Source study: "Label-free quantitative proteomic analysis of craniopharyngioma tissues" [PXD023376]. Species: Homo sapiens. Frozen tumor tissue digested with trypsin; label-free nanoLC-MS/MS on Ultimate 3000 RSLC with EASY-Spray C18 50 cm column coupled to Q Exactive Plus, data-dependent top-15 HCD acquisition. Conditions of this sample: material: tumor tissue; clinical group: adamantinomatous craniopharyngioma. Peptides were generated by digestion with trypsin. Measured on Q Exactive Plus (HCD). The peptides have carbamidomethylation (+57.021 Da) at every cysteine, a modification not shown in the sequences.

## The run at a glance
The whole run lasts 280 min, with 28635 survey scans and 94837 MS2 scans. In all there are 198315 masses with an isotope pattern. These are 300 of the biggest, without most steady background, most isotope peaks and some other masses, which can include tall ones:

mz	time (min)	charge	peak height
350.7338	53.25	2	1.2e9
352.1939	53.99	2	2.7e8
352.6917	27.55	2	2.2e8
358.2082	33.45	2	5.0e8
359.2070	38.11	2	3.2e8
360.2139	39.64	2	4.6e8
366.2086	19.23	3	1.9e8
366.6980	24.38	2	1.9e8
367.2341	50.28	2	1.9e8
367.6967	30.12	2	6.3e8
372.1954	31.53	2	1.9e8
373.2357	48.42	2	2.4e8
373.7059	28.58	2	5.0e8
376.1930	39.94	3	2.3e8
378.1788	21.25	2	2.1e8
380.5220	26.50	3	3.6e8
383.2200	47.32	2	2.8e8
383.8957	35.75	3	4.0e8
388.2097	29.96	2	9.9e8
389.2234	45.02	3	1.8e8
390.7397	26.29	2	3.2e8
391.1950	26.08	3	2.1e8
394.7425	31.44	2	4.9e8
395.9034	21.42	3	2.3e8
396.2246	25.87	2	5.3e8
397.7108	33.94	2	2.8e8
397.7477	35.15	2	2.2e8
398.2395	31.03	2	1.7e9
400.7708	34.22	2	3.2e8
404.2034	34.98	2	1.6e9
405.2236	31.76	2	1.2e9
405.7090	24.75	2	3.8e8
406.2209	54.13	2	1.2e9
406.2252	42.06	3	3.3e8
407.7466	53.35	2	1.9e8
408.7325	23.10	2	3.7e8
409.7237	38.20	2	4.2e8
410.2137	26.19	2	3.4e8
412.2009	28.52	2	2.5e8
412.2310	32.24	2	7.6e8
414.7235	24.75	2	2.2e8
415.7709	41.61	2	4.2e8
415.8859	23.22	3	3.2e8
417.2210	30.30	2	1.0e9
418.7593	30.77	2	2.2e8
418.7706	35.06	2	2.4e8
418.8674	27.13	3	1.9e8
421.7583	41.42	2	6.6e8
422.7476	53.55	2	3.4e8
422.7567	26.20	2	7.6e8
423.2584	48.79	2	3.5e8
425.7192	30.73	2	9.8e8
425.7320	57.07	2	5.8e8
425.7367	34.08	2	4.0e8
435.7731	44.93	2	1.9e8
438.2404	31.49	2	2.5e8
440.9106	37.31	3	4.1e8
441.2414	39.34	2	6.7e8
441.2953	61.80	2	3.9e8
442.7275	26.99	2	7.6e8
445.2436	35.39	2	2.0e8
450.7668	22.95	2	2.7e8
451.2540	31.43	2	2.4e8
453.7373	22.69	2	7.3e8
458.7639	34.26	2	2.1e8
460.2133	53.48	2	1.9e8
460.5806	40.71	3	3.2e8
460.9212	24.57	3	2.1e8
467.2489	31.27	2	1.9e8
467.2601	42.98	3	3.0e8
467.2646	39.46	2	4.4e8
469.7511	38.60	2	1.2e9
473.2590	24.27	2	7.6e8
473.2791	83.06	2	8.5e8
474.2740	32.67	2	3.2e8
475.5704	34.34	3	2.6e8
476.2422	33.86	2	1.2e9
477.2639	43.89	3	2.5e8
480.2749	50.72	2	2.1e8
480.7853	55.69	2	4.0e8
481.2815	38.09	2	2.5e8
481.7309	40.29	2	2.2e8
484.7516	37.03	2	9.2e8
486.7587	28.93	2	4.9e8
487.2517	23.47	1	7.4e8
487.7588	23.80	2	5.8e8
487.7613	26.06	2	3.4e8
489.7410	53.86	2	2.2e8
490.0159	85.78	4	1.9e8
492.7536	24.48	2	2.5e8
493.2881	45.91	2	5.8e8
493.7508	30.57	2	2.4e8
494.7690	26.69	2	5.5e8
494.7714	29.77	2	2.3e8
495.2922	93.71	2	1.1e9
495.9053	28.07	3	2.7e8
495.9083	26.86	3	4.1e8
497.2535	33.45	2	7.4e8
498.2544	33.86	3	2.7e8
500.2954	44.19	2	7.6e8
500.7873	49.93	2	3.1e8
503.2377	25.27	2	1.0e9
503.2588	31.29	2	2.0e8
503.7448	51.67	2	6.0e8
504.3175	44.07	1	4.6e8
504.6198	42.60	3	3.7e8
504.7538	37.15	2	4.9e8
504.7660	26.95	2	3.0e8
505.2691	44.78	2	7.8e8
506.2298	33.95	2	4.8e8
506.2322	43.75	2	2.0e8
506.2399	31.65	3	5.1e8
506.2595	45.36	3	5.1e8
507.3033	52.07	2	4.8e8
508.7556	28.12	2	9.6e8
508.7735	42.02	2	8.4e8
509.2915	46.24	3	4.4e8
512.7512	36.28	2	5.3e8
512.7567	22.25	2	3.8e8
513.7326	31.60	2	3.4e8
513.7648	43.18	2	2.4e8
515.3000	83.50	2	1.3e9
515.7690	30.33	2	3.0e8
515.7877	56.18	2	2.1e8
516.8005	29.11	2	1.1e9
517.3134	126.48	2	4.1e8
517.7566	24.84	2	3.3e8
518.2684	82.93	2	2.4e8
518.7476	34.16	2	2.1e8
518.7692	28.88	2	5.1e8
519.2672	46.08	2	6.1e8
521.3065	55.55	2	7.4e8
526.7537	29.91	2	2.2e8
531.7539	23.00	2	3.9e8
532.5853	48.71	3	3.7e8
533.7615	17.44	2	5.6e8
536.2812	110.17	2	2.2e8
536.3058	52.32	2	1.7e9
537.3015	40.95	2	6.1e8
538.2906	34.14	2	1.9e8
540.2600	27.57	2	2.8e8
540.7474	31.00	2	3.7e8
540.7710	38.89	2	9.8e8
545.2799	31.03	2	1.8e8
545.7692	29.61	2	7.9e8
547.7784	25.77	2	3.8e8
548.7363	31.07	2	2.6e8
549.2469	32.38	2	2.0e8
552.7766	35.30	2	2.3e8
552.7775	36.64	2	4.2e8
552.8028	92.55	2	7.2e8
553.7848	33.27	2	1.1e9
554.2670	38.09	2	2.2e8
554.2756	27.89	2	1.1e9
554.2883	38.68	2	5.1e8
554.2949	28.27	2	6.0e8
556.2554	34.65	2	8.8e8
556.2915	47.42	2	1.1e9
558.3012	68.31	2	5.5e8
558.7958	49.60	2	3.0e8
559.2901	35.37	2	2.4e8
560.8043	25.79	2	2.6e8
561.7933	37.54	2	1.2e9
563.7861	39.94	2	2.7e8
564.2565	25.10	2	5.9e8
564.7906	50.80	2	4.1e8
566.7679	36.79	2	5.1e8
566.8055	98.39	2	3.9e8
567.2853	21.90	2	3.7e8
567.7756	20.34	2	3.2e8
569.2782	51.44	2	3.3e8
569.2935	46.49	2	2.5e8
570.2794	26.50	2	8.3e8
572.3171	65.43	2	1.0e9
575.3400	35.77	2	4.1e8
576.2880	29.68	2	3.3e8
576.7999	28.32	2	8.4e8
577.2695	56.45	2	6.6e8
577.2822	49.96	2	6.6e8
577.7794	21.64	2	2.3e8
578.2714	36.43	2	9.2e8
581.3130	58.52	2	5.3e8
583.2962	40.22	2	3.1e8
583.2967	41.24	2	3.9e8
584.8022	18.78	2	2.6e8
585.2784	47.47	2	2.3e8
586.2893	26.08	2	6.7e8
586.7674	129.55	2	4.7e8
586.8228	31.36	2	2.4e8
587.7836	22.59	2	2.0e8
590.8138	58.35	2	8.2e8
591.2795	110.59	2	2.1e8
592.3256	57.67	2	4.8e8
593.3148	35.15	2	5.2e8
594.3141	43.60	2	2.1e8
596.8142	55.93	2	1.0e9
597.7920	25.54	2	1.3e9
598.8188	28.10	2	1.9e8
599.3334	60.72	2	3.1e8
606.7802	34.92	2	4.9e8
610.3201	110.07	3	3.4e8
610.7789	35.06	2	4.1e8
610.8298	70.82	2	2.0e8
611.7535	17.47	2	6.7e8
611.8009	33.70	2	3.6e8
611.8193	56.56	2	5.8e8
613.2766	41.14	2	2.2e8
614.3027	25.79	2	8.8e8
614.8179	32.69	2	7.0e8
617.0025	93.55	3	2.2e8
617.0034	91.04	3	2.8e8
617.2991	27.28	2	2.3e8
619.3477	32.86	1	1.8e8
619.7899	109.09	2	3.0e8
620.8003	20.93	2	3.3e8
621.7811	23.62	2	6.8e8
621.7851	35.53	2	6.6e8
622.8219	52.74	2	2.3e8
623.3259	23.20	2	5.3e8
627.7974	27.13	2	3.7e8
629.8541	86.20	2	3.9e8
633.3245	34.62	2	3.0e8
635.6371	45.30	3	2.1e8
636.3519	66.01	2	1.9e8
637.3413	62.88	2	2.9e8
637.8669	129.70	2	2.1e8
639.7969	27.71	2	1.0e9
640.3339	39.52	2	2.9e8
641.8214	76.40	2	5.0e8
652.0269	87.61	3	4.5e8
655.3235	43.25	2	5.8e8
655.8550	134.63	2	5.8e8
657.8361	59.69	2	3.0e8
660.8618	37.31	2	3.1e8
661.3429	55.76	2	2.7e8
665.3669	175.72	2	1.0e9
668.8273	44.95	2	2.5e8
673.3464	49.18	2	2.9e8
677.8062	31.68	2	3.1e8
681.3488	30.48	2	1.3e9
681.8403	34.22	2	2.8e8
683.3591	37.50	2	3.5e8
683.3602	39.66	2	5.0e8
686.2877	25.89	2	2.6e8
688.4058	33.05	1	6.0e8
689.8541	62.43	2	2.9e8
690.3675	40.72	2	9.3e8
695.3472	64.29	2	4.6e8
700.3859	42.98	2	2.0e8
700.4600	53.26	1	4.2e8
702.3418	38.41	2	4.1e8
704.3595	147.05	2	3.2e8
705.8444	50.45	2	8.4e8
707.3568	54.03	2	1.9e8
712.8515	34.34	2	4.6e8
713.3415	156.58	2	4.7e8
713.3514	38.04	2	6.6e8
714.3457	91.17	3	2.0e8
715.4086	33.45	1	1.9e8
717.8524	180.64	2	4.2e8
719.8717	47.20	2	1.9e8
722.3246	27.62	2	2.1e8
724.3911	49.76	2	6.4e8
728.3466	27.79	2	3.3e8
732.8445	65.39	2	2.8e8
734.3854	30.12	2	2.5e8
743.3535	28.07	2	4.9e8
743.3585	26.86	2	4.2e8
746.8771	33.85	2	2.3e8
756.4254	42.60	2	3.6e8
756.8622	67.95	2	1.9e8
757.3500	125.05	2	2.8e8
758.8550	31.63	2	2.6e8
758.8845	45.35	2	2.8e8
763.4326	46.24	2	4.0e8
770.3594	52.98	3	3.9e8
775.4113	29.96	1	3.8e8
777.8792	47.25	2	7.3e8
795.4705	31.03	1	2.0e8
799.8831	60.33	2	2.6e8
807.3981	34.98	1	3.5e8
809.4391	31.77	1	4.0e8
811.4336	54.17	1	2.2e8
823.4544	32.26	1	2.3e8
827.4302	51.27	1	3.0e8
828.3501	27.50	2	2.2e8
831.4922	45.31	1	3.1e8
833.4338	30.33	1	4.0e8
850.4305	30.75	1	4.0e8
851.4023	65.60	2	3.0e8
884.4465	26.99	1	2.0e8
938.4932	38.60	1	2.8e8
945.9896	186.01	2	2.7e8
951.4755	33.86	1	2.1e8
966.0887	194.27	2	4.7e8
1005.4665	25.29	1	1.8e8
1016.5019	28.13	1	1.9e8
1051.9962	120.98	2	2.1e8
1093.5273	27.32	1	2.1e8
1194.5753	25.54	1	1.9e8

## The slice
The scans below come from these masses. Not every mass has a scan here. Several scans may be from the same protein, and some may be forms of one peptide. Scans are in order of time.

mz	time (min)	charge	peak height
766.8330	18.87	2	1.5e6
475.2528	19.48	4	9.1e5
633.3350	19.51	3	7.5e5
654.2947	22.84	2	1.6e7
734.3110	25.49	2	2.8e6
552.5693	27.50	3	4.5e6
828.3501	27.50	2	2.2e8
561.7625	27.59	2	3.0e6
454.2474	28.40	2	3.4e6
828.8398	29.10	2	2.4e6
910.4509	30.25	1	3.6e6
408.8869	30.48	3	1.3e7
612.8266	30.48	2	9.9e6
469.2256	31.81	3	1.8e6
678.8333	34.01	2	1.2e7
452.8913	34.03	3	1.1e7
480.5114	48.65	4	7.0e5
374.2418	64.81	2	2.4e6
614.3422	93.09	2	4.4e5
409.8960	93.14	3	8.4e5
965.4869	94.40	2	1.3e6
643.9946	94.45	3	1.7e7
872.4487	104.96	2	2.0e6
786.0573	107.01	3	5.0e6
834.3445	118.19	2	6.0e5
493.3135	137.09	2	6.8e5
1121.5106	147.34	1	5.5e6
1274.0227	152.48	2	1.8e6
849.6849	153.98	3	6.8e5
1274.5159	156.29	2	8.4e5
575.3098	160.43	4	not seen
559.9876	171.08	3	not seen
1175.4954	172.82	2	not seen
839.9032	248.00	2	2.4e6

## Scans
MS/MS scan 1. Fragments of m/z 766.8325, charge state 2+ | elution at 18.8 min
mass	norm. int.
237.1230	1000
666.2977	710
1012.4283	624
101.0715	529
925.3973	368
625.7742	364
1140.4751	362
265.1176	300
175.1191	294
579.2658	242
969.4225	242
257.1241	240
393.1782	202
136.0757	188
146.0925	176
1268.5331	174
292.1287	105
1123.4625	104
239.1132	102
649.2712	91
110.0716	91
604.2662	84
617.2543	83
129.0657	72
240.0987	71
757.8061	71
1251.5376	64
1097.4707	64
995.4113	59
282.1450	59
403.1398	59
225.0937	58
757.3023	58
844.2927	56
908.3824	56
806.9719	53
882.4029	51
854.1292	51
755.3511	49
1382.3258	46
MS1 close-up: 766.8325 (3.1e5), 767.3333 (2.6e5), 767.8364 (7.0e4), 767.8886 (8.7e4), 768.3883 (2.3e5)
Likeliest peptide: TYQQSCVSSCR(cit)R
Probability: 0.90
Fragment matches:
237.1230: a2
666.2977: y5
1012.4283: y8
101.0715: Imm-Q
925.3973: y7
625.7742: y10-H2O^2
265.1176: b2
175.1191: y1
579.2658: y4
257.1241: int QQ
393.1782: b3
136.0757: Imm-Y
292.1287: int YQ
1123.4625: y9-NH3
649.2712: y5-NH3

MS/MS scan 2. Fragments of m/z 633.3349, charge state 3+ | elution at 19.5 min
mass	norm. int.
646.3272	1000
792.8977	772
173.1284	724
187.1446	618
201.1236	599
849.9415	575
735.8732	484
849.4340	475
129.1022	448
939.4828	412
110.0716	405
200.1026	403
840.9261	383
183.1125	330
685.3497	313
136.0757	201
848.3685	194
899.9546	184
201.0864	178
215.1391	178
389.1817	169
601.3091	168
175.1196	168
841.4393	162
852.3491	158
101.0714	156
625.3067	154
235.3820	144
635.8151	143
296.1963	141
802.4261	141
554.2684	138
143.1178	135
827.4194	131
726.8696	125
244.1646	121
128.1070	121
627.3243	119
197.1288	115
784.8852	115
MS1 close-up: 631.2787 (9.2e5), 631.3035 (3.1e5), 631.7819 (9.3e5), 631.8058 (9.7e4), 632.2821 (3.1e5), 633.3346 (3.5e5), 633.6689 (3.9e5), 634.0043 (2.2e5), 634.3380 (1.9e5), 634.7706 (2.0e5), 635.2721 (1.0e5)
Likeliest peptide: VTLNTVGHHHRPPPHQA
Probability: 0.99
Fragment matches:
646.3272: y6
792.8977: y14^2
173.1284: a2
187.1446: int TL-CO
201.1236: b2
849.9415: y15^2 13C
735.8732: y13^2
849.4340: y15^2
939.4828: y8
110.0716: Imm-H
200.1026: y2-H2O
840.9261: y15-NH3^2
183.1125: b2-H2O
685.3497: y12^2
899.9546: y16^2
201.0864: y2-NH3
215.1391: int TL
101.0714: Imm-Q
635.8151: y11^2
296.1963: b3-H2O
802.4261: y7
726.8696: y13-H2O^2
627.3243: precursor-H2O^3
197.1288: int TL-H2O

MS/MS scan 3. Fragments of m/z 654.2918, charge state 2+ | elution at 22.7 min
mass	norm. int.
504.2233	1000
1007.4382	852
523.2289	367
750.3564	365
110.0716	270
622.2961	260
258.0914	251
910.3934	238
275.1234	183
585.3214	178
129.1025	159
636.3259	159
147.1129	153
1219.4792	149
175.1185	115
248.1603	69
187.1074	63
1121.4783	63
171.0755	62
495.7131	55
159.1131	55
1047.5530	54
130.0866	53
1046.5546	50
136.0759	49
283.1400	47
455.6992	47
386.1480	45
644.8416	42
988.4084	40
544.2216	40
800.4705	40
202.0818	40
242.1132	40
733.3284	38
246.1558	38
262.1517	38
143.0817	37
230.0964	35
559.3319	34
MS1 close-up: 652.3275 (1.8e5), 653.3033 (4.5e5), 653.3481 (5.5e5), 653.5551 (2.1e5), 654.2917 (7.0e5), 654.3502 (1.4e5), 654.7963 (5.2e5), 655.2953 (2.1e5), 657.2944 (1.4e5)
Likeliest peptide: VSNPCQVTCSR
Probability: 0.99
Fragment matches:
504.2233: y8^2
1007.4382: y8
523.2289: y4
750.3564: y6
622.2961: y5
258.0914: int PC
910.3934: y7
175.1185: y1
187.1074: b2
1121.4783: y9
495.7131: y8-NH3^2
159.1131: a2
283.1400: b3-H2O
455.6992: y7^2
386.1480: int PCQ
202.0818: int SN
733.3284: y6-NH3
262.1517: y2
230.0964: int PC-CO

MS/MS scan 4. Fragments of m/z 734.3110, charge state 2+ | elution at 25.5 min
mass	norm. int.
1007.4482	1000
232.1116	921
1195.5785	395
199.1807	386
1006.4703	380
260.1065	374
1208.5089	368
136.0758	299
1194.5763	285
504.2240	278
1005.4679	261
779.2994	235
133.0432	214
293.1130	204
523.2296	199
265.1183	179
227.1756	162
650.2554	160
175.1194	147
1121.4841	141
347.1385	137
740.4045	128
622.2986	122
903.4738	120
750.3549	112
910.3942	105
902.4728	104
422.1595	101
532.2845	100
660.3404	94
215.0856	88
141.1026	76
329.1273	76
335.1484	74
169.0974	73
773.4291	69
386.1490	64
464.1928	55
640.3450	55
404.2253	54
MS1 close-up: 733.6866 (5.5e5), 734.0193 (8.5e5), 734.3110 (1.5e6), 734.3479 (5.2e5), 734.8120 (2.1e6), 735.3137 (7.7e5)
Relative to scan 3, the neutral mass is about 160.04 Da heavier. Shared peaks include scan 3's y1, y4, y5, y6, y7, y8, y8^2 and y9. Moved by the same mass: scan 3's b2 to 347.1385 (b3 here).
Likeliest peptide: CVSNPCQVTCSR
Probability: 0.99
Fragment matches:
1007.4482: y8
232.1116: a2
260.1065: b2
1208.5089: y10
504.2240: y8^2
133.0432: a1
523.2296: y4
175.1194: y1
1121.4841: y9
347.1385: b3
622.2986: y5
750.3549: y6
910.3942: y7
329.1273: b3-H2O
386.1490: int PCQ

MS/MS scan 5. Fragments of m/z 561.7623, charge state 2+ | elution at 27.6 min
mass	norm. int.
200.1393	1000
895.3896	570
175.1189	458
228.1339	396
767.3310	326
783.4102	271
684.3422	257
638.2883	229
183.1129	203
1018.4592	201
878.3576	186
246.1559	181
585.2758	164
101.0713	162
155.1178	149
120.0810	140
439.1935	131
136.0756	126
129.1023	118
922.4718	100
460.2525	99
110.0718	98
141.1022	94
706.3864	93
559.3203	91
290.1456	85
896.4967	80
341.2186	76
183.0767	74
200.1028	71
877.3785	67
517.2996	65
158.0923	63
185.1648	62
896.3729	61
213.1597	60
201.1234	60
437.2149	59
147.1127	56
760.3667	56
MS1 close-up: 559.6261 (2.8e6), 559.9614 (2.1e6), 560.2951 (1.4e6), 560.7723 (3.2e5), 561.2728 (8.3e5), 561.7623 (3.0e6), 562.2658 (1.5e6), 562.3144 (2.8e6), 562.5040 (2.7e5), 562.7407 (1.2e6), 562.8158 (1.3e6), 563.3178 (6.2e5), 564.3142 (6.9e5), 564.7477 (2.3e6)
Likeliest peptide: NIQESNFDR
Probability: 0.99
Fragment matches:
200.1393: a2
895.3896: y7
175.1189: y1
228.1339: b2
767.3310: y6
638.2883: y5
878.3576: y7-NH3
101.0713: Imm-Q
120.0810: Imm-F
439.1935: y7-H2O^2
290.1456: y2
877.3785: y7-H2O
158.0923: y1-NH3
437.2149: y3
Looks chimeric with: GAVIVVSHDAR, charge 2, m/z 562.32; its peaks: y2 246.1559, b4 341.2186, y5 585.2758, y6 684.3422, y7 783.4102, y8 896.4967

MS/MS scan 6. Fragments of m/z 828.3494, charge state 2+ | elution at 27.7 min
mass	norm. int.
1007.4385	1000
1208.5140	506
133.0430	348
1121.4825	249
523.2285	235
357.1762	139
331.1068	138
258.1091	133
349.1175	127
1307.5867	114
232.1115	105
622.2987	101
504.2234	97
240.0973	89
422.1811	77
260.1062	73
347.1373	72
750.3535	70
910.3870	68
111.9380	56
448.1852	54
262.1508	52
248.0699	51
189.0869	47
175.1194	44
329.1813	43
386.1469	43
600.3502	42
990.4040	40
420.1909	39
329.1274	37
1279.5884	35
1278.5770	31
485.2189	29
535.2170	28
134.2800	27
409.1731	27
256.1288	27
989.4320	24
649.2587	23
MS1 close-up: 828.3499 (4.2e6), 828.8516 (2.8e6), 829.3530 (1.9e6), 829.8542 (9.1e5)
Relative to scan 4, the neutral mass is about 188.08 Da heavier. The peaks in common include that scan's y4, y5, y6, y7, y8, y8^2, y9 and y10. Moved by the same mass: scan 4's b2 to 448.1852 (b4 here), b3 to 535.2170 (b5 here).
Likeliest peptide: TSCVSNPCQVTCSR
Probability: 0.99
Fragment matches:
1007.4385: y8
1208.5140: y10
133.0430: Imm-C(cam)
1121.4825: y9
523.2285: y4
331.1068: b3-H2O
349.1175: b3
1307.5867: y11
232.1115: int CV-CO
622.2987: y5
504.2234: y8^2
422.1811: y3
260.1062: int CV
347.1373: int SCV
750.3535: y6
910.3870: y7
448.1852: b4
262.1508: y2
248.0699: int SC
189.0869: b2
175.1194: y1
329.1813: int QVT
386.1469: int PCQ
990.4040: y8-NH3
420.1909: a4
329.1274: int SCV-H2O
485.2189: int PCQV
535.2170: b5
989.4320: y8-H2O
649.2587: b6

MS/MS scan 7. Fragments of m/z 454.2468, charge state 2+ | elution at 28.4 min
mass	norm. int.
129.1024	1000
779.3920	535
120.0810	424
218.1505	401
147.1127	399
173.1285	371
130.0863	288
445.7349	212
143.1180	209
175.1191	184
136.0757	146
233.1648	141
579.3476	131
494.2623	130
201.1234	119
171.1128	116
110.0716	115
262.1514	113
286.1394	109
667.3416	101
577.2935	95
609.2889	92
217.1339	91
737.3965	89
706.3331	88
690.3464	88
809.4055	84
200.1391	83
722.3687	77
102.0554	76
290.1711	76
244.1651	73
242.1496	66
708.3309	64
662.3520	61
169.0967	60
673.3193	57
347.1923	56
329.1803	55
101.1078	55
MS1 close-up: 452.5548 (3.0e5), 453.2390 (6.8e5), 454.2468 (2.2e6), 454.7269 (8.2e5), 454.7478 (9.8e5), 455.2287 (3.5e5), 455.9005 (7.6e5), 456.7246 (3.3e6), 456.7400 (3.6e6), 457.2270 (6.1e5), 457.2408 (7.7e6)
Likeliest peptide: KGLDFEAK
Probability: 0.99
Fragment matches:
129.1024: y1-H2O
779.3920: y7
120.0810: Imm-F
218.1505: y2
147.1127: y1
130.0863: y1-NH3
445.7349: precursor-NH3^2
143.1180: int GL-CO
494.2623: y4
201.1234: y2-NH3
171.1128: int GL
286.1394: int GLD
609.2889: y5
690.3464: b6
200.1391: y2-H2O
722.3687: y6
102.0554: Imm-E
662.3520: a6
169.0967: b2-NH3
673.3193: b6-NH3
347.1923: y3
329.1803: y3-H2O
101.1078: a1

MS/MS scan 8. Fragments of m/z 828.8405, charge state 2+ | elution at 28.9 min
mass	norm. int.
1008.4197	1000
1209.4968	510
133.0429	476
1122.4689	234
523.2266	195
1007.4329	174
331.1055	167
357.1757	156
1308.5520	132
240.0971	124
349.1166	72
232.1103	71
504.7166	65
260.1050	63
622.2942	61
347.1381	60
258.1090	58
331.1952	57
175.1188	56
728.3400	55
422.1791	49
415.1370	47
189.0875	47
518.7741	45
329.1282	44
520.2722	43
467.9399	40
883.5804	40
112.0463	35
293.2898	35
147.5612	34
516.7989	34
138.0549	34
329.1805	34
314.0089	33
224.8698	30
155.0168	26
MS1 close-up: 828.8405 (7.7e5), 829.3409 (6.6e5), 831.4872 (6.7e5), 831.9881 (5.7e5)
Compared with scan 6, the neutral mass is about 0.98 Da heavier. The peaks in common include scan 6's b2, b3, y1, y3, y4 and y5. Moved by the same mass, divided by the ion's charge: that scan's y8 to 1008.4197, y8^2 to 504.7166, y9 to 1122.4689, y10 to 1209.4968, y11 to 1308.5520.
Likeliest peptide: TSCVSNPCQ(deam)VTCSR
Probability: 0.90
Alternative assignments: TSCVSN(deam)PCQVTCSR, 0.05
The doubt is over which residue is modified.
Fragment matches, assuming the first:
1008.4197: y8
1209.4968: y10
133.0429: Imm-C(cam)
1122.4689: y9
523.2266: y4
331.1055: b3-H2O
1308.5520: y11
349.1166: b3
232.1103: int CV-CO
504.7166: y8^2
260.1050: int CV
622.2942: y5
347.1381: int SCV
175.1188: y1
422.1791: y3
189.0875: b2
329.1282: int SCV-H2O

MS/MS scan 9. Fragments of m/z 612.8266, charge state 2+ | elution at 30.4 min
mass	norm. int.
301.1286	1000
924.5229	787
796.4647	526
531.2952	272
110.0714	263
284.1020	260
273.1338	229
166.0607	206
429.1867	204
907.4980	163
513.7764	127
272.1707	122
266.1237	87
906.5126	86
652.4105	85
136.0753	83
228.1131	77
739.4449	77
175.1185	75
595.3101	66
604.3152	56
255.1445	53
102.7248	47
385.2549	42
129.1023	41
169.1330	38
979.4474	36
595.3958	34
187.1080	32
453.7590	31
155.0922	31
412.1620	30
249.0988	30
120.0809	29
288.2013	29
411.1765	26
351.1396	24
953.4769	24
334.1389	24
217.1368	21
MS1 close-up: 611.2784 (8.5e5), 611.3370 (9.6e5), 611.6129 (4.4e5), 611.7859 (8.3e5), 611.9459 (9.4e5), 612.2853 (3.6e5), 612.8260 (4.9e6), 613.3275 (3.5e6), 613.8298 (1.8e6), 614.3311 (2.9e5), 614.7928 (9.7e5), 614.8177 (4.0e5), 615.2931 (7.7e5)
Likeliest peptide: YHQGSGPILPR
Probability: 0.99
Fragment matches:
301.1286: b2
924.5229: y9
796.4647: y8
531.2952: y10^2
110.0714: Imm-H
273.1338: a2
429.1867: b3
907.4980: y9-NH3
272.1707: y2
266.1237: int HQ
906.5126: y9-H2O
652.4105: y6
136.0753: Imm-Y
739.4449: y7
175.1185: y1
604.3152: precursor-NH3^2
255.1445: y2-NH3
385.2549: y3
595.3958: y5
453.7590: y9-H2O^2
412.1620: b3-NH3
411.1765: b3-H2O
953.4769: b9

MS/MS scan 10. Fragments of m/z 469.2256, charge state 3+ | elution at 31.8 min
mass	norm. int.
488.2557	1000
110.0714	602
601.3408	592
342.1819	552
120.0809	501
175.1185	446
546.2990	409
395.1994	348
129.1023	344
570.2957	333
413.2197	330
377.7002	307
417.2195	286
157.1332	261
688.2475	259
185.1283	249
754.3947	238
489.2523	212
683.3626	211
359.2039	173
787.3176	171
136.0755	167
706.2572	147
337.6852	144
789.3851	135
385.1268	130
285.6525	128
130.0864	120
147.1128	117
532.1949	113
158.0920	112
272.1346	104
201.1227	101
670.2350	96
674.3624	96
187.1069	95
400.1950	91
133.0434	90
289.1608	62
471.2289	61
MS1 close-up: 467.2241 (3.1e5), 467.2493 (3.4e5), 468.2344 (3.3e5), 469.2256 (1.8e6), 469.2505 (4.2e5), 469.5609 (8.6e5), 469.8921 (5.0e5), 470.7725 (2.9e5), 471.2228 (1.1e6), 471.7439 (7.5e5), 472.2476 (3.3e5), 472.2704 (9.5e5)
Likeliest peptide: CSHFSSVLAQNR
Probability: 0.99
Fragment matches:
488.2557: y4
110.0714: Imm-H
601.3408: y5
120.0809: Imm-F
175.1185: y1
417.2195: y3
157.1332: int LA-CO
688.2475: b6-H2O
185.1283: int LA
787.3176: b7-H2O
706.2572: b6
385.1268: b3
532.1949: b4
158.0920: y1-NH3
272.1346: y2-NH3
187.1069: int SV
400.1950: y3-NH3
133.0434: a1
289.1608: y2
471.2289: y4-NH3

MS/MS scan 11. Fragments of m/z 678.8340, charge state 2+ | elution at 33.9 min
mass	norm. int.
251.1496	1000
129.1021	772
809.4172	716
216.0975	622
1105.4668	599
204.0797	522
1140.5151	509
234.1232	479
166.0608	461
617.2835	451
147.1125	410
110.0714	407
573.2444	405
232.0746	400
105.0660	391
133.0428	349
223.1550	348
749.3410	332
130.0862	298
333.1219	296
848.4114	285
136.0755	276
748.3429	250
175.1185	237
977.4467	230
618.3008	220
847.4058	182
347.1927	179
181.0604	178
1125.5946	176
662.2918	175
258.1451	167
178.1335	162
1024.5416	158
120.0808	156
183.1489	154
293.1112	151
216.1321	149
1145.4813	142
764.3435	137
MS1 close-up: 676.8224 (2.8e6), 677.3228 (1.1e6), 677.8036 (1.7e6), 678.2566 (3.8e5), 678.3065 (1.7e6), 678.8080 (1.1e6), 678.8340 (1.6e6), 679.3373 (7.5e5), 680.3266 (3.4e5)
Likeliest peptide: CATSKPAFFAEK
Probability: 0.90
Fragment matches:
129.1021: y1-H2O
809.4172: y7
204.0797: a2
147.1125: y1
232.0746: b2
133.0428: a1
130.0862: y1-NH3
333.1219: b3
347.1927: y3
1125.5946: y10
258.1451: y2-H2O
1024.5416: y9
120.0808: Imm-F

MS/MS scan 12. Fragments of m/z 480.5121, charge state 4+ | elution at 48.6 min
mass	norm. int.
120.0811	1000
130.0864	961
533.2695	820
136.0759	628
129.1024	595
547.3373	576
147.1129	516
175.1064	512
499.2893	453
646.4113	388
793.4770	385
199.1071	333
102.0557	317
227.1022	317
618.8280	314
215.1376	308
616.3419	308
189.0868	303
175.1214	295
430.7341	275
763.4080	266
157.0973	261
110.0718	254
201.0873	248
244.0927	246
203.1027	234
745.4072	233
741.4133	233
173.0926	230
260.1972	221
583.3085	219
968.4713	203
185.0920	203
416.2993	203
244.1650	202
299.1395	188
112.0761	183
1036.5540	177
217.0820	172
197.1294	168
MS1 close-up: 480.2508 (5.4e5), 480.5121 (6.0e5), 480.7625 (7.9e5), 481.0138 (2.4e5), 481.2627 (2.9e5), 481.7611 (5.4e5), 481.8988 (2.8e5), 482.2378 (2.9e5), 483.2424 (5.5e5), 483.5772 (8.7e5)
Likeliest peptide: KEQLLELPEQQEGHLK
Probability: 0.90
Fragment matches:
130.0864: y1-NH3
533.2695: y9^2
129.1024: y1-H2O
147.1129: y1
499.2893: b4
102.0557: Imm-E
110.0718: Imm-H
741.4133: b6
260.1972: y2
968.4713: y8
185.0920: b3-NH3^2

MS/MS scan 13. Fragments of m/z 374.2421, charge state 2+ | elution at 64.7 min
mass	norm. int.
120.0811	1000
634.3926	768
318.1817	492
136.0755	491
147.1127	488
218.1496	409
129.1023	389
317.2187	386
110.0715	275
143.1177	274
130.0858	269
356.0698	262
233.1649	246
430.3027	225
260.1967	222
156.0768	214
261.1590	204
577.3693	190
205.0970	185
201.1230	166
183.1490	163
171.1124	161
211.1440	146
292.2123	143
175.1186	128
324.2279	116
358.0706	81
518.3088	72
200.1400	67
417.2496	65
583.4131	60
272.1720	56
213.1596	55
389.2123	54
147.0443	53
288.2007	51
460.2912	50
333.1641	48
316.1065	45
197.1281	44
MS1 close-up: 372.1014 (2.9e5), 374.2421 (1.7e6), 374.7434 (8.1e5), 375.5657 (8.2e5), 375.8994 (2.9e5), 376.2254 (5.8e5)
Likeliest peptide: LGFLVAK
Probability: 0.99
Fragment matches:
120.0811: Imm-F
634.3926: y6
318.1817: b3
147.1127: y1
218.1496: y2
129.1023: y1-H2O
317.2187: y3
143.1177: a2
130.0858: y1-NH3
233.1649: int FL-CO
430.3027: y4
261.1590: int FL
577.3693: y5
205.0970: int GF
201.1230: y2-NH3
171.1124: b2
200.1400: y2-H2O
417.2496: int GFLV
213.1596: int LV

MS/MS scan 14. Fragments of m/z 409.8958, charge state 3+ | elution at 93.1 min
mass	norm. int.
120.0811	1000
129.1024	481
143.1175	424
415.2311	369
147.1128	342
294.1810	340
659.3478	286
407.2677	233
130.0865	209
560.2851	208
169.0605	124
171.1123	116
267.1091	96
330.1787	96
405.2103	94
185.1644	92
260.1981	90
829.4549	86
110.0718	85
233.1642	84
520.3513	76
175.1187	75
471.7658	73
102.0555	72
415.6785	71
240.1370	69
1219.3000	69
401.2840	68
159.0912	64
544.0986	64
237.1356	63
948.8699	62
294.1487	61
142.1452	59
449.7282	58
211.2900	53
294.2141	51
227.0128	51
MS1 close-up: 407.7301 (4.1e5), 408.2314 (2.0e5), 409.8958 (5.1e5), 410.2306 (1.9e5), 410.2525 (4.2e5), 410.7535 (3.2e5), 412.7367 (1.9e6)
Likeliest peptide: EGVLGLVHEFK
Probability: 0.99
Fragment matches:
120.0811: Imm-F
129.1024: y1-H2O
143.1175: int LG-CO
415.2311: y7^2
147.1128: y1
294.1810: y2
659.3478: y5
130.0865: y1-NH3
560.2851: y4
169.0605: b2-H2O
171.1123: int LG
267.1091: int HE
330.1787: y5^2
405.2103: y3-H2O
829.4549: y7
110.0718: Imm-H
102.0555: a1
237.1356: int VH

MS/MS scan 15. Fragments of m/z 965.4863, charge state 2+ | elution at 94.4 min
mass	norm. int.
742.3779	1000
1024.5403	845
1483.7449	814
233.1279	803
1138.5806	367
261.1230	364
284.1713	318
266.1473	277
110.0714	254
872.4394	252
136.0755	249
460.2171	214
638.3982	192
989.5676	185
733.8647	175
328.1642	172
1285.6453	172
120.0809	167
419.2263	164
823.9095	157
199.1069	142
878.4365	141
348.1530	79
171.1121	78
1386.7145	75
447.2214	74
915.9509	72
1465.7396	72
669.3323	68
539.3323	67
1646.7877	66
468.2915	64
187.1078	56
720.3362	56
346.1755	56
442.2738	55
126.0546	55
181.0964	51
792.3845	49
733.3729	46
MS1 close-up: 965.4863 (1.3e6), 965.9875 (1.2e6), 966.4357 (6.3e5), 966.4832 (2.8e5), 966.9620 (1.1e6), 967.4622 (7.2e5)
Likeliest peptide: VSPYPTFNPSSDVAALHK
Probability: 0.99
Fragment matches:
742.3779: y14^2
1024.5403: y10
1483.7449: y14
233.1279: int PY-CO
1138.5806: y11
261.1230: int PY
284.1713: y2
266.1473: b3-H2O
110.0714: Imm-H
872.4394: y16^2
136.0755: Imm-Y
460.2171: int PTFN
638.3982: y6
733.8647: y14-NH3^2
328.1642: int PTF-H2O
1285.6453: y12
120.0809: Imm-F
419.2263: a4
823.9095: y15^2
199.1069: int PT
348.1530: int SPY
171.1121: int VA
1386.7145: y13
447.2214: b4
915.9509: y17^2
1465.7396: y14-H2O
539.3323: y5
1646.7877: b16
468.2915: y4
187.1078: b2
720.3362: int PYPTFN
346.1755: int PTF
181.0964: int PT-H2O
792.3845: b7
733.3729: y14-H2O^2

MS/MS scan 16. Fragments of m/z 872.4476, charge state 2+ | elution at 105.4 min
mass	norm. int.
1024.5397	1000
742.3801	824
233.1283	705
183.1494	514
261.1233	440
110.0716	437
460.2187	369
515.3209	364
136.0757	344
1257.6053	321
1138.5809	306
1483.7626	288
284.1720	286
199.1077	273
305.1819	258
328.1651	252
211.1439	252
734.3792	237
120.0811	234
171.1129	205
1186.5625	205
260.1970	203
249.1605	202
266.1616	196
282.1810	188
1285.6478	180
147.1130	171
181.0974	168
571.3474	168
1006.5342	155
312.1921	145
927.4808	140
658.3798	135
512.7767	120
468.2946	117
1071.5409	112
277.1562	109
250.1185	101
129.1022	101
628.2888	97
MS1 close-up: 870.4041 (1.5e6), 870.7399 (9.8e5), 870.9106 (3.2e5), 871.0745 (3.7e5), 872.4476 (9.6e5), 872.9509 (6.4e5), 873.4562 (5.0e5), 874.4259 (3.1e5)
Compared with scan 15, the neutral mass is about 186.08 Da lighter. Shared peaks include that scan's y2, y4, y10, y11, y12, y14 and y14^2.
Likeliest peptide: PYPTFNPSSDVAALHK
Probability: 0.90
Fragment matches:
1024.5397: y10
742.3801: y14^2
233.1283: a2
261.1233: b2
110.0716: Imm-H
460.2187: int PTFN
136.0757: Imm-Y
1138.5809: y11
1483.7626: y14
284.1720: y2
199.1077: int PT
120.0811: Imm-F
171.1129: int VA
266.1616: y2-H2O
1285.6478: y12
147.1130: y1
181.0974: int PT-H2O
1006.5342: y10-H2O
927.4808: y9
512.7767: y10^2
468.2946: y4
129.1022: y1-H2O

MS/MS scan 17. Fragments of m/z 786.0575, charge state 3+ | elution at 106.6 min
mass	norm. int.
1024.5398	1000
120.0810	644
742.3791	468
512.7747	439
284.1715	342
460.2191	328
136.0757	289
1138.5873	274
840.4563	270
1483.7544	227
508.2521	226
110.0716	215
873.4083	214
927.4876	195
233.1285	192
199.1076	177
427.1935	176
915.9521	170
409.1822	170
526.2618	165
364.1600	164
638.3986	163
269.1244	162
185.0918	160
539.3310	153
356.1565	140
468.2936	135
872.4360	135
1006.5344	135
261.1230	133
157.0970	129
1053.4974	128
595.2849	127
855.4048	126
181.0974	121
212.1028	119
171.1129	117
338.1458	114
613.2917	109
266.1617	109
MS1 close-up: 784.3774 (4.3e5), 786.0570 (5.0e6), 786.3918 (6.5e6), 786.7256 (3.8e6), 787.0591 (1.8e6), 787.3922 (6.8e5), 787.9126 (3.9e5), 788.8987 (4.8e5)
Compared with scan 15, this peptide measures about 426.19 Da heavier. Recurring here: scan 15's y5, y6, y10, y11, y14, y14^2, y16^2 and y17^2. Moved by the same mass: scan 15's b2 to 613.2917 (b8 here), b4 to 873.4083 (b10 here).
Likeliest peptide: GGPGSAVSPYPTFNPSSDVAALHK
Probability: 0.99
Fragment matches:
1024.5398: y10
120.0810: Imm-F
742.3791: y14^2
512.7747: y10^2
284.1715: y2
460.2191: int PTFN
136.0757: Imm-Y
1138.5873: y11
840.4563: y8
1483.7544: y14
508.2521: b7-H2O
110.0716: Imm-H
873.4083: b10
927.4876: y9
233.1285: int PY-CO
199.1076: int PT
427.1935: b6
915.9521: y17^2
409.1822: b6-H2O
526.2618: b7
638.3986: y6
269.1244: b4
185.0918: int SP
539.3310: y5
356.1565: b5
468.2936: y4
872.4360: y16^2
1006.5344: y10-H2O
261.1230: int PY
157.0970: int SP-CO
1053.4974: b12-H2O
595.2849: b8-H2O
855.4048: b10-H2O
181.0974: int PT-H2O
212.1028: b3
171.1129: int AV
338.1458: b5-H2O
613.2917: b8
266.1617: y2-H2O

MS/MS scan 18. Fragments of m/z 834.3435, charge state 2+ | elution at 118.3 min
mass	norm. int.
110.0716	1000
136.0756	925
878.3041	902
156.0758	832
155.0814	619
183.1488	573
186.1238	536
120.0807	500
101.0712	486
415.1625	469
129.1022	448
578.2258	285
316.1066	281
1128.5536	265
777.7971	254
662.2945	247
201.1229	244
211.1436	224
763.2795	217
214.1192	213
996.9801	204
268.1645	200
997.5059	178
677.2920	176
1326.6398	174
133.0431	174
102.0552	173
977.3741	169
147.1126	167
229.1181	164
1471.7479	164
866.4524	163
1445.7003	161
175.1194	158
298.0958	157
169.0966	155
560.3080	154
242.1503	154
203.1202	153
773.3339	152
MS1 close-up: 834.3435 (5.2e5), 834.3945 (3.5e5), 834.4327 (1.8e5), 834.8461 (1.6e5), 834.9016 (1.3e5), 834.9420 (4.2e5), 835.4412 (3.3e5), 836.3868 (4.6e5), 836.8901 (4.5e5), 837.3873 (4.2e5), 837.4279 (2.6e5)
Likeliest peptide: LPGMEYVDGDFQCH
Probability: 0.99
Fragment matches:
110.0716: Imm-H
136.0756: Imm-Y
878.3041: y7
156.0758: y1
155.0814: int PG
183.1488: a2
120.0807: Imm-F
101.0712: Imm-Q
415.1625: int PGME
578.2258: int PGMEY
316.1066: y2
777.7971: y13^2
211.1436: b2
763.2795: y6
268.1645: b3
677.2920: int PGMEYV
133.0431: Imm-C(cam)
102.0552: Imm-E
977.3741: y8
298.0958: y2-H2O

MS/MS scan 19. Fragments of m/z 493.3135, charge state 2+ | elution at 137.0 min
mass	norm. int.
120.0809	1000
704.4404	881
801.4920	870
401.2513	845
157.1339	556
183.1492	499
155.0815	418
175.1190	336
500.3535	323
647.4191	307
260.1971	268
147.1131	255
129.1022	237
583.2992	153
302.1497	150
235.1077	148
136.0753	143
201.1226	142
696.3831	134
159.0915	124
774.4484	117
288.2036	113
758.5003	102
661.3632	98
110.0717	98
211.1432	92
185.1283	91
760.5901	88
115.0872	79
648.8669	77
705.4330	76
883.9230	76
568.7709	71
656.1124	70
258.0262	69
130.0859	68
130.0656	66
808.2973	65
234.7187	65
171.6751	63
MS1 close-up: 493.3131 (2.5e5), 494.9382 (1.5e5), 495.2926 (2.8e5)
Likeliest peptide: ALPGFVLLR
Probability: 0.99
Fragment matches:
120.0809: Imm-F
704.4404: y6
801.4920: y7
401.2513: y7^2
157.1339: a2
183.1492: int LP-CO
155.0815: int PG
175.1190: y1
500.3535: y4
647.4191: y5
302.1497: int PGF
288.2036: y2
211.1432: int LP
185.1283: b2

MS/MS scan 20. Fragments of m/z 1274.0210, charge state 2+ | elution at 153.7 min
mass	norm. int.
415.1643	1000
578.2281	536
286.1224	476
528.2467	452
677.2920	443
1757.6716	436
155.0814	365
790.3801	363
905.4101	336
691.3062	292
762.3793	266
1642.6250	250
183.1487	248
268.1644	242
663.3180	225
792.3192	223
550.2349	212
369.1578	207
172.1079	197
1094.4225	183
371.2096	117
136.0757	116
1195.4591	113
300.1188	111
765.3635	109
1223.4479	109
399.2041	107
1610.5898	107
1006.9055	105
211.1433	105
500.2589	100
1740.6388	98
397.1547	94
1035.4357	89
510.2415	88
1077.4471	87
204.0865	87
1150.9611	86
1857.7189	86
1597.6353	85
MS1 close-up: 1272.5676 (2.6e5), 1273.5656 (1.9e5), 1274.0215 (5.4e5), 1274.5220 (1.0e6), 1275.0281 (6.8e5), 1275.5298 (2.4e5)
Compared with scan 18, this peptide measures about 879.35 Da heavier. Shared peaks include scan 18's b2 and b3. Shifted by that mass: scan 18's y1 to 1035.4357 (y9 here), y2 to 1195.4591 (y10 here), y6 to 1642.6250 (y14 here), y7 to 1757.6716 (y15 here).
Likeliest peptide: LPGMEYVDGDFQCHTFDSSNVE
Probability: 0.99
Fragment matches:
415.1643: int PGME
578.2281: int PGMEY
286.1224: int PGM
528.2467: b5
677.2920: int PGMEYV
1757.6716: y15
155.0814: int PG
790.3801: b7
905.4101: b8
691.3062: b6
762.3793: a7
1642.6250: y14
183.1487: a2
268.1644: b3
663.3180: a6
371.2096: a4
136.0757: Imm-Y
1195.4591: y10
399.2041: b4
1006.9055: b17^2
211.1433: b2
1740.6388: y15-NH3
1035.4357: y9
510.2415: b5-H2O
1077.4471: b10
1150.9611: b20^2

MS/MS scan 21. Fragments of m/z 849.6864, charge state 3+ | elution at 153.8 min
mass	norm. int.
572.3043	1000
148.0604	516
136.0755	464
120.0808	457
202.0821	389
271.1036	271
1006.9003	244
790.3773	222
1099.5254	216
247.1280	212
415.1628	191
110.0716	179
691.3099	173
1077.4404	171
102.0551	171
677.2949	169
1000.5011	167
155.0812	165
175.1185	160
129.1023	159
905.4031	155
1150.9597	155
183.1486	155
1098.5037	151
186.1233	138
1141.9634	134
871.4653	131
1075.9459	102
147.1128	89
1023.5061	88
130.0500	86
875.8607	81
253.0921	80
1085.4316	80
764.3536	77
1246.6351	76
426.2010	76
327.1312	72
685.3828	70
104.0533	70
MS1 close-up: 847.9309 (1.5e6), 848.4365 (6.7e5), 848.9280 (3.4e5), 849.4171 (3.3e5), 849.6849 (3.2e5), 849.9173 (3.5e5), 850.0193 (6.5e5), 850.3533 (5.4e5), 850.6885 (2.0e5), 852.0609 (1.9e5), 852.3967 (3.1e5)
Same neutral mass as scan 20, at another charge and at about the same time. Recurring here: scan 20's b6, b7, b8, b17^2 and b20^2.
Likeliest peptide: LPGMEYVDGDFQCHTFDSSNVE
Probability: 0.90
Fragment matches:
148.0604: y1
136.0755: Imm-Y
120.0808: Imm-F
202.0821: int SN
1006.9003: b17^2
790.3773: b7
247.1280: y2
415.1628: int PGME
110.0716: Imm-H
691.3099: b6
102.0551: Imm-E
677.2949: int PGMEYV
155.0812: int PG
905.4031: b8
1150.9597: b20^2
183.1486: a2
1141.9634: b20-H2O^2
130.0500: y1-H2O
875.8607: b15^2
1085.4316: b19-NH3^2
104.0533: Imm-M

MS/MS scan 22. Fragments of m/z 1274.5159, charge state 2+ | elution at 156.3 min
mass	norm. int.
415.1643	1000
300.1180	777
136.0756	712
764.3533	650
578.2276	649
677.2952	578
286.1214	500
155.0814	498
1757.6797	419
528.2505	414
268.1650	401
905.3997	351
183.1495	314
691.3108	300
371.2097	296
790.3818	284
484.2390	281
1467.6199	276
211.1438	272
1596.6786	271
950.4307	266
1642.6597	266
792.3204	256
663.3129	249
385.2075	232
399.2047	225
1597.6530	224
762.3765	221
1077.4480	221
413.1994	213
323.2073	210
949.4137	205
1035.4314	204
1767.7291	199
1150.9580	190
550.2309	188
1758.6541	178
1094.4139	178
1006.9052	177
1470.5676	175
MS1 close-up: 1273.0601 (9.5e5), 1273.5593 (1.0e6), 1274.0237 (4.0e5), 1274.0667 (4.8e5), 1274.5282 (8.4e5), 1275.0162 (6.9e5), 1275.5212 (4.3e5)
Likeliest peptide: LPGMEYVDGDFQCHTFDSSNVE as its M+1 isotope
Probability: 0.85
Fragment matches:
415.1643: int PGME
136.0756: Imm-Y
578.2276: int PGMEY
677.2952: int PGMEYV
286.1214: int PGM
1757.6797: y15
528.2505: b5
268.1650: b3
905.3997: b8
183.1495: a2
691.3108: b6
371.2097: a4
790.3818: b7
211.1438: b2
1642.6597: y14
663.3129: a6
399.2047: b4
1077.4480: b10
949.4137: b16^2
1035.4314: y9
1150.9580: b20^2
1006.9052: b17^2
1470.5676: y12

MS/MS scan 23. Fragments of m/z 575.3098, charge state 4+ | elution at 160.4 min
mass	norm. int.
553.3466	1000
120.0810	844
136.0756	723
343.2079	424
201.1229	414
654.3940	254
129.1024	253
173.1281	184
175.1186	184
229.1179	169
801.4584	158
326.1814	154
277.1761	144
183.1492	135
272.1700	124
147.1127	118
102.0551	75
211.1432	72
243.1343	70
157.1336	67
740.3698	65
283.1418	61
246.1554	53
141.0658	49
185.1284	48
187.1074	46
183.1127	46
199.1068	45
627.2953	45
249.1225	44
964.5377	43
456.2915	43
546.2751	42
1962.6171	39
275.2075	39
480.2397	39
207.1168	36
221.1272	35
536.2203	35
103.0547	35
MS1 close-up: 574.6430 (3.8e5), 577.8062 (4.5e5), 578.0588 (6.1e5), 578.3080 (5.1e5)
Likeliest peptide: unassigned

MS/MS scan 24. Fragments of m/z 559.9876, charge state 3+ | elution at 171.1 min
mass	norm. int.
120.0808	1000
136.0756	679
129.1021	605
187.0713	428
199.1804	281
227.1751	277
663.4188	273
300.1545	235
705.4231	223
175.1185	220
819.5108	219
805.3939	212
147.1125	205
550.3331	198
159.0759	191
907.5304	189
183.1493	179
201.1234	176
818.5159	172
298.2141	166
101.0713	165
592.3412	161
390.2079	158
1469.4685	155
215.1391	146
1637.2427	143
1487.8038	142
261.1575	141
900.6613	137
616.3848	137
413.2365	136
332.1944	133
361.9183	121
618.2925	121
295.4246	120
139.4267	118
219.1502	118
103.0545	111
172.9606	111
Likeliest peptide: unassigned

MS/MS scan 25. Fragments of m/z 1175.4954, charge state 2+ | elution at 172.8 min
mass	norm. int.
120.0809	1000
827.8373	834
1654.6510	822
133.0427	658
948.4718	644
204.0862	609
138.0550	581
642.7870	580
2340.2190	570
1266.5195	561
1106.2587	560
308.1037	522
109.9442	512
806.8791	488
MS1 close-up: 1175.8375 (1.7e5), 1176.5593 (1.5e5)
Likeliest peptide: unknown

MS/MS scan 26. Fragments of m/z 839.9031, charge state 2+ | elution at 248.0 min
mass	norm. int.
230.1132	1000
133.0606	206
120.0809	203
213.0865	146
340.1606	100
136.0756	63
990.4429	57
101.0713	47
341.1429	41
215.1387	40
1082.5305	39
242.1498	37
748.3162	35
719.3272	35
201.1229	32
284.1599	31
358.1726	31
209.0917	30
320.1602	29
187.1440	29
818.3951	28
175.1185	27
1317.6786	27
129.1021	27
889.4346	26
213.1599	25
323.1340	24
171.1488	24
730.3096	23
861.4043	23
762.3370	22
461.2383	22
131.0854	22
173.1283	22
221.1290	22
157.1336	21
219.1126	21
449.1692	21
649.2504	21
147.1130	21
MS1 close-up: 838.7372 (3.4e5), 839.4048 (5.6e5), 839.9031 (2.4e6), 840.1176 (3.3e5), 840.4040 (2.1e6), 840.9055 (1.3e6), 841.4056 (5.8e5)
Likeliest peptide: VTTMDAELEFAIQPN
Probability: 0.99
Fragment matches:
230.1132: y2
133.0606: y1
120.0809: Imm-F
213.0865: y2-NH3
340.1606: y3-H2O
990.4429: b9
101.0713: Imm-Q
341.1429: y3-NH3
242.1498: int IQ
748.3162: b7
201.1229: b2
284.1599: b3-H2O
358.1726: y3
818.3951: y7
730.3096: b7-H2O
861.4043: b8
461.2383: int LEFA
173.1283: a2
219.1126: int FA
449.1692: int TTMD

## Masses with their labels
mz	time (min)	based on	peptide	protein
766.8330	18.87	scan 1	TYQQSCVSSCR(cit)R	KRTAP11-1 (or a close relative)
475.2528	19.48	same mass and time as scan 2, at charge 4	VTLNTVGHHHRPPPHQA	CDH1
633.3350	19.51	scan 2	VTLNTVGHHHRPPPHQA	CDH1
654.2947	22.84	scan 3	VSNPCQVTCSR	KRTAP11-1 (or a close relative)
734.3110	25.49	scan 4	CVSNPCQVTCSR	KRTAP11-1 (or a close relative)
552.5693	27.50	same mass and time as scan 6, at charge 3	TSCVSNPCQVTCSR	KRTAP11-1 (or a close relative)
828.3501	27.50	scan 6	TSCVSNPCQVTCSR	KRTAP11-1 (or a close relative)
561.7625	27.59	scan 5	NIQESNFDR	TMED5
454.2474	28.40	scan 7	KGLDFEAK	CDH1 (or a close relative)
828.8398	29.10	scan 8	TSCVSNPCQ(deam)VTCSR (site uncertain)	KRTAP11-1 (or a close relative)
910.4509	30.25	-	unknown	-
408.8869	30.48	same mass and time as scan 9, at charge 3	YHQGSGPILPR	KLK10
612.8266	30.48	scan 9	YHQGSGPILPR	KLK10
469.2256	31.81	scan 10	CSHFSSVLAQNR	RNH1
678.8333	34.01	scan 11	CATSKPAFFAEK	ANXA1
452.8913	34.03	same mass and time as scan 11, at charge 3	CATSKPAFFAEK	ANXA1
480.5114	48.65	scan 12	KEQLLELPEQQEGHLK	IVL
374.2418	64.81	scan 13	LGFLVAK	AASS (or a close relative)
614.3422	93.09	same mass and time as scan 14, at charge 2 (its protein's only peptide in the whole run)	EGVLGLVHEFK	VTCN1 (rests on one peptide)
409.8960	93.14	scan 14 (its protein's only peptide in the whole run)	EGVLGLVHEFK	VTCN1 (rests on one peptide)
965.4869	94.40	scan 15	VSPYPTFNPSSDVAALHK	ANXA1
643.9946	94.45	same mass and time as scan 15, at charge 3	VSPYPTFNPSSDVAALHK	ANXA1
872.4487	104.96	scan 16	PYPTFNPSSDVAALHK	ANXA1
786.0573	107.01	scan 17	GGPGSAVSPYPTFNPSSDVAALHK	ANXA1
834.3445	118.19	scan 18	LPGMEYVDGDFQCH	IGFBP5
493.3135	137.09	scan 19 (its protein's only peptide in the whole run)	ALPGFVLLR	SLC29A3 (rests on one peptide)
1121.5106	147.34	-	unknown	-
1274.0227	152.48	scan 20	LPGMEYVDGDFQCHTFDSSNVE	IGFBP5
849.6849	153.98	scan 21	LPGMEYVDGDFQCHTFDSSNVE	IGFBP5
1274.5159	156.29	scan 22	LPGMEYVDGDFQCHTFDSSNVE as its M+1 isotope	IGFBP5
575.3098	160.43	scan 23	unknown	-
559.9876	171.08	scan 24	unknown	-
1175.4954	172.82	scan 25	unknown	-
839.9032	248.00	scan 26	VTTMDAELEFAIQPN	MSN (or a close relative)

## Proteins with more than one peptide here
- Scans 1, 3, 4, 6 and 8: 4 peptides of Keratin-associated protein 11-1 (KRTAP11-1, Q8IUC1). These scans cover residues 74-87 and 150-161 of its 163 residues.
- Scans 2 and 7: 2 peptides of Cadherin-1 (CDH1, P12830). These scans cover residues 114-130 and 440-447 of its 882 residues. 1 of the peptides could also come from a close relative.
- Scans 11, 15, 16 and 17: 4 peptides of Annexin A1 (ANXA1, P04083). These scans cover residues 30-53 and 270-281 of its 346 residues.
- Scans 18, 20, 21 and 22: 2 peptides of Insulin-like growth factor-binding protein 5 (IGFBP5, P24593). These scans cover residues 251-272 of its 272 residues.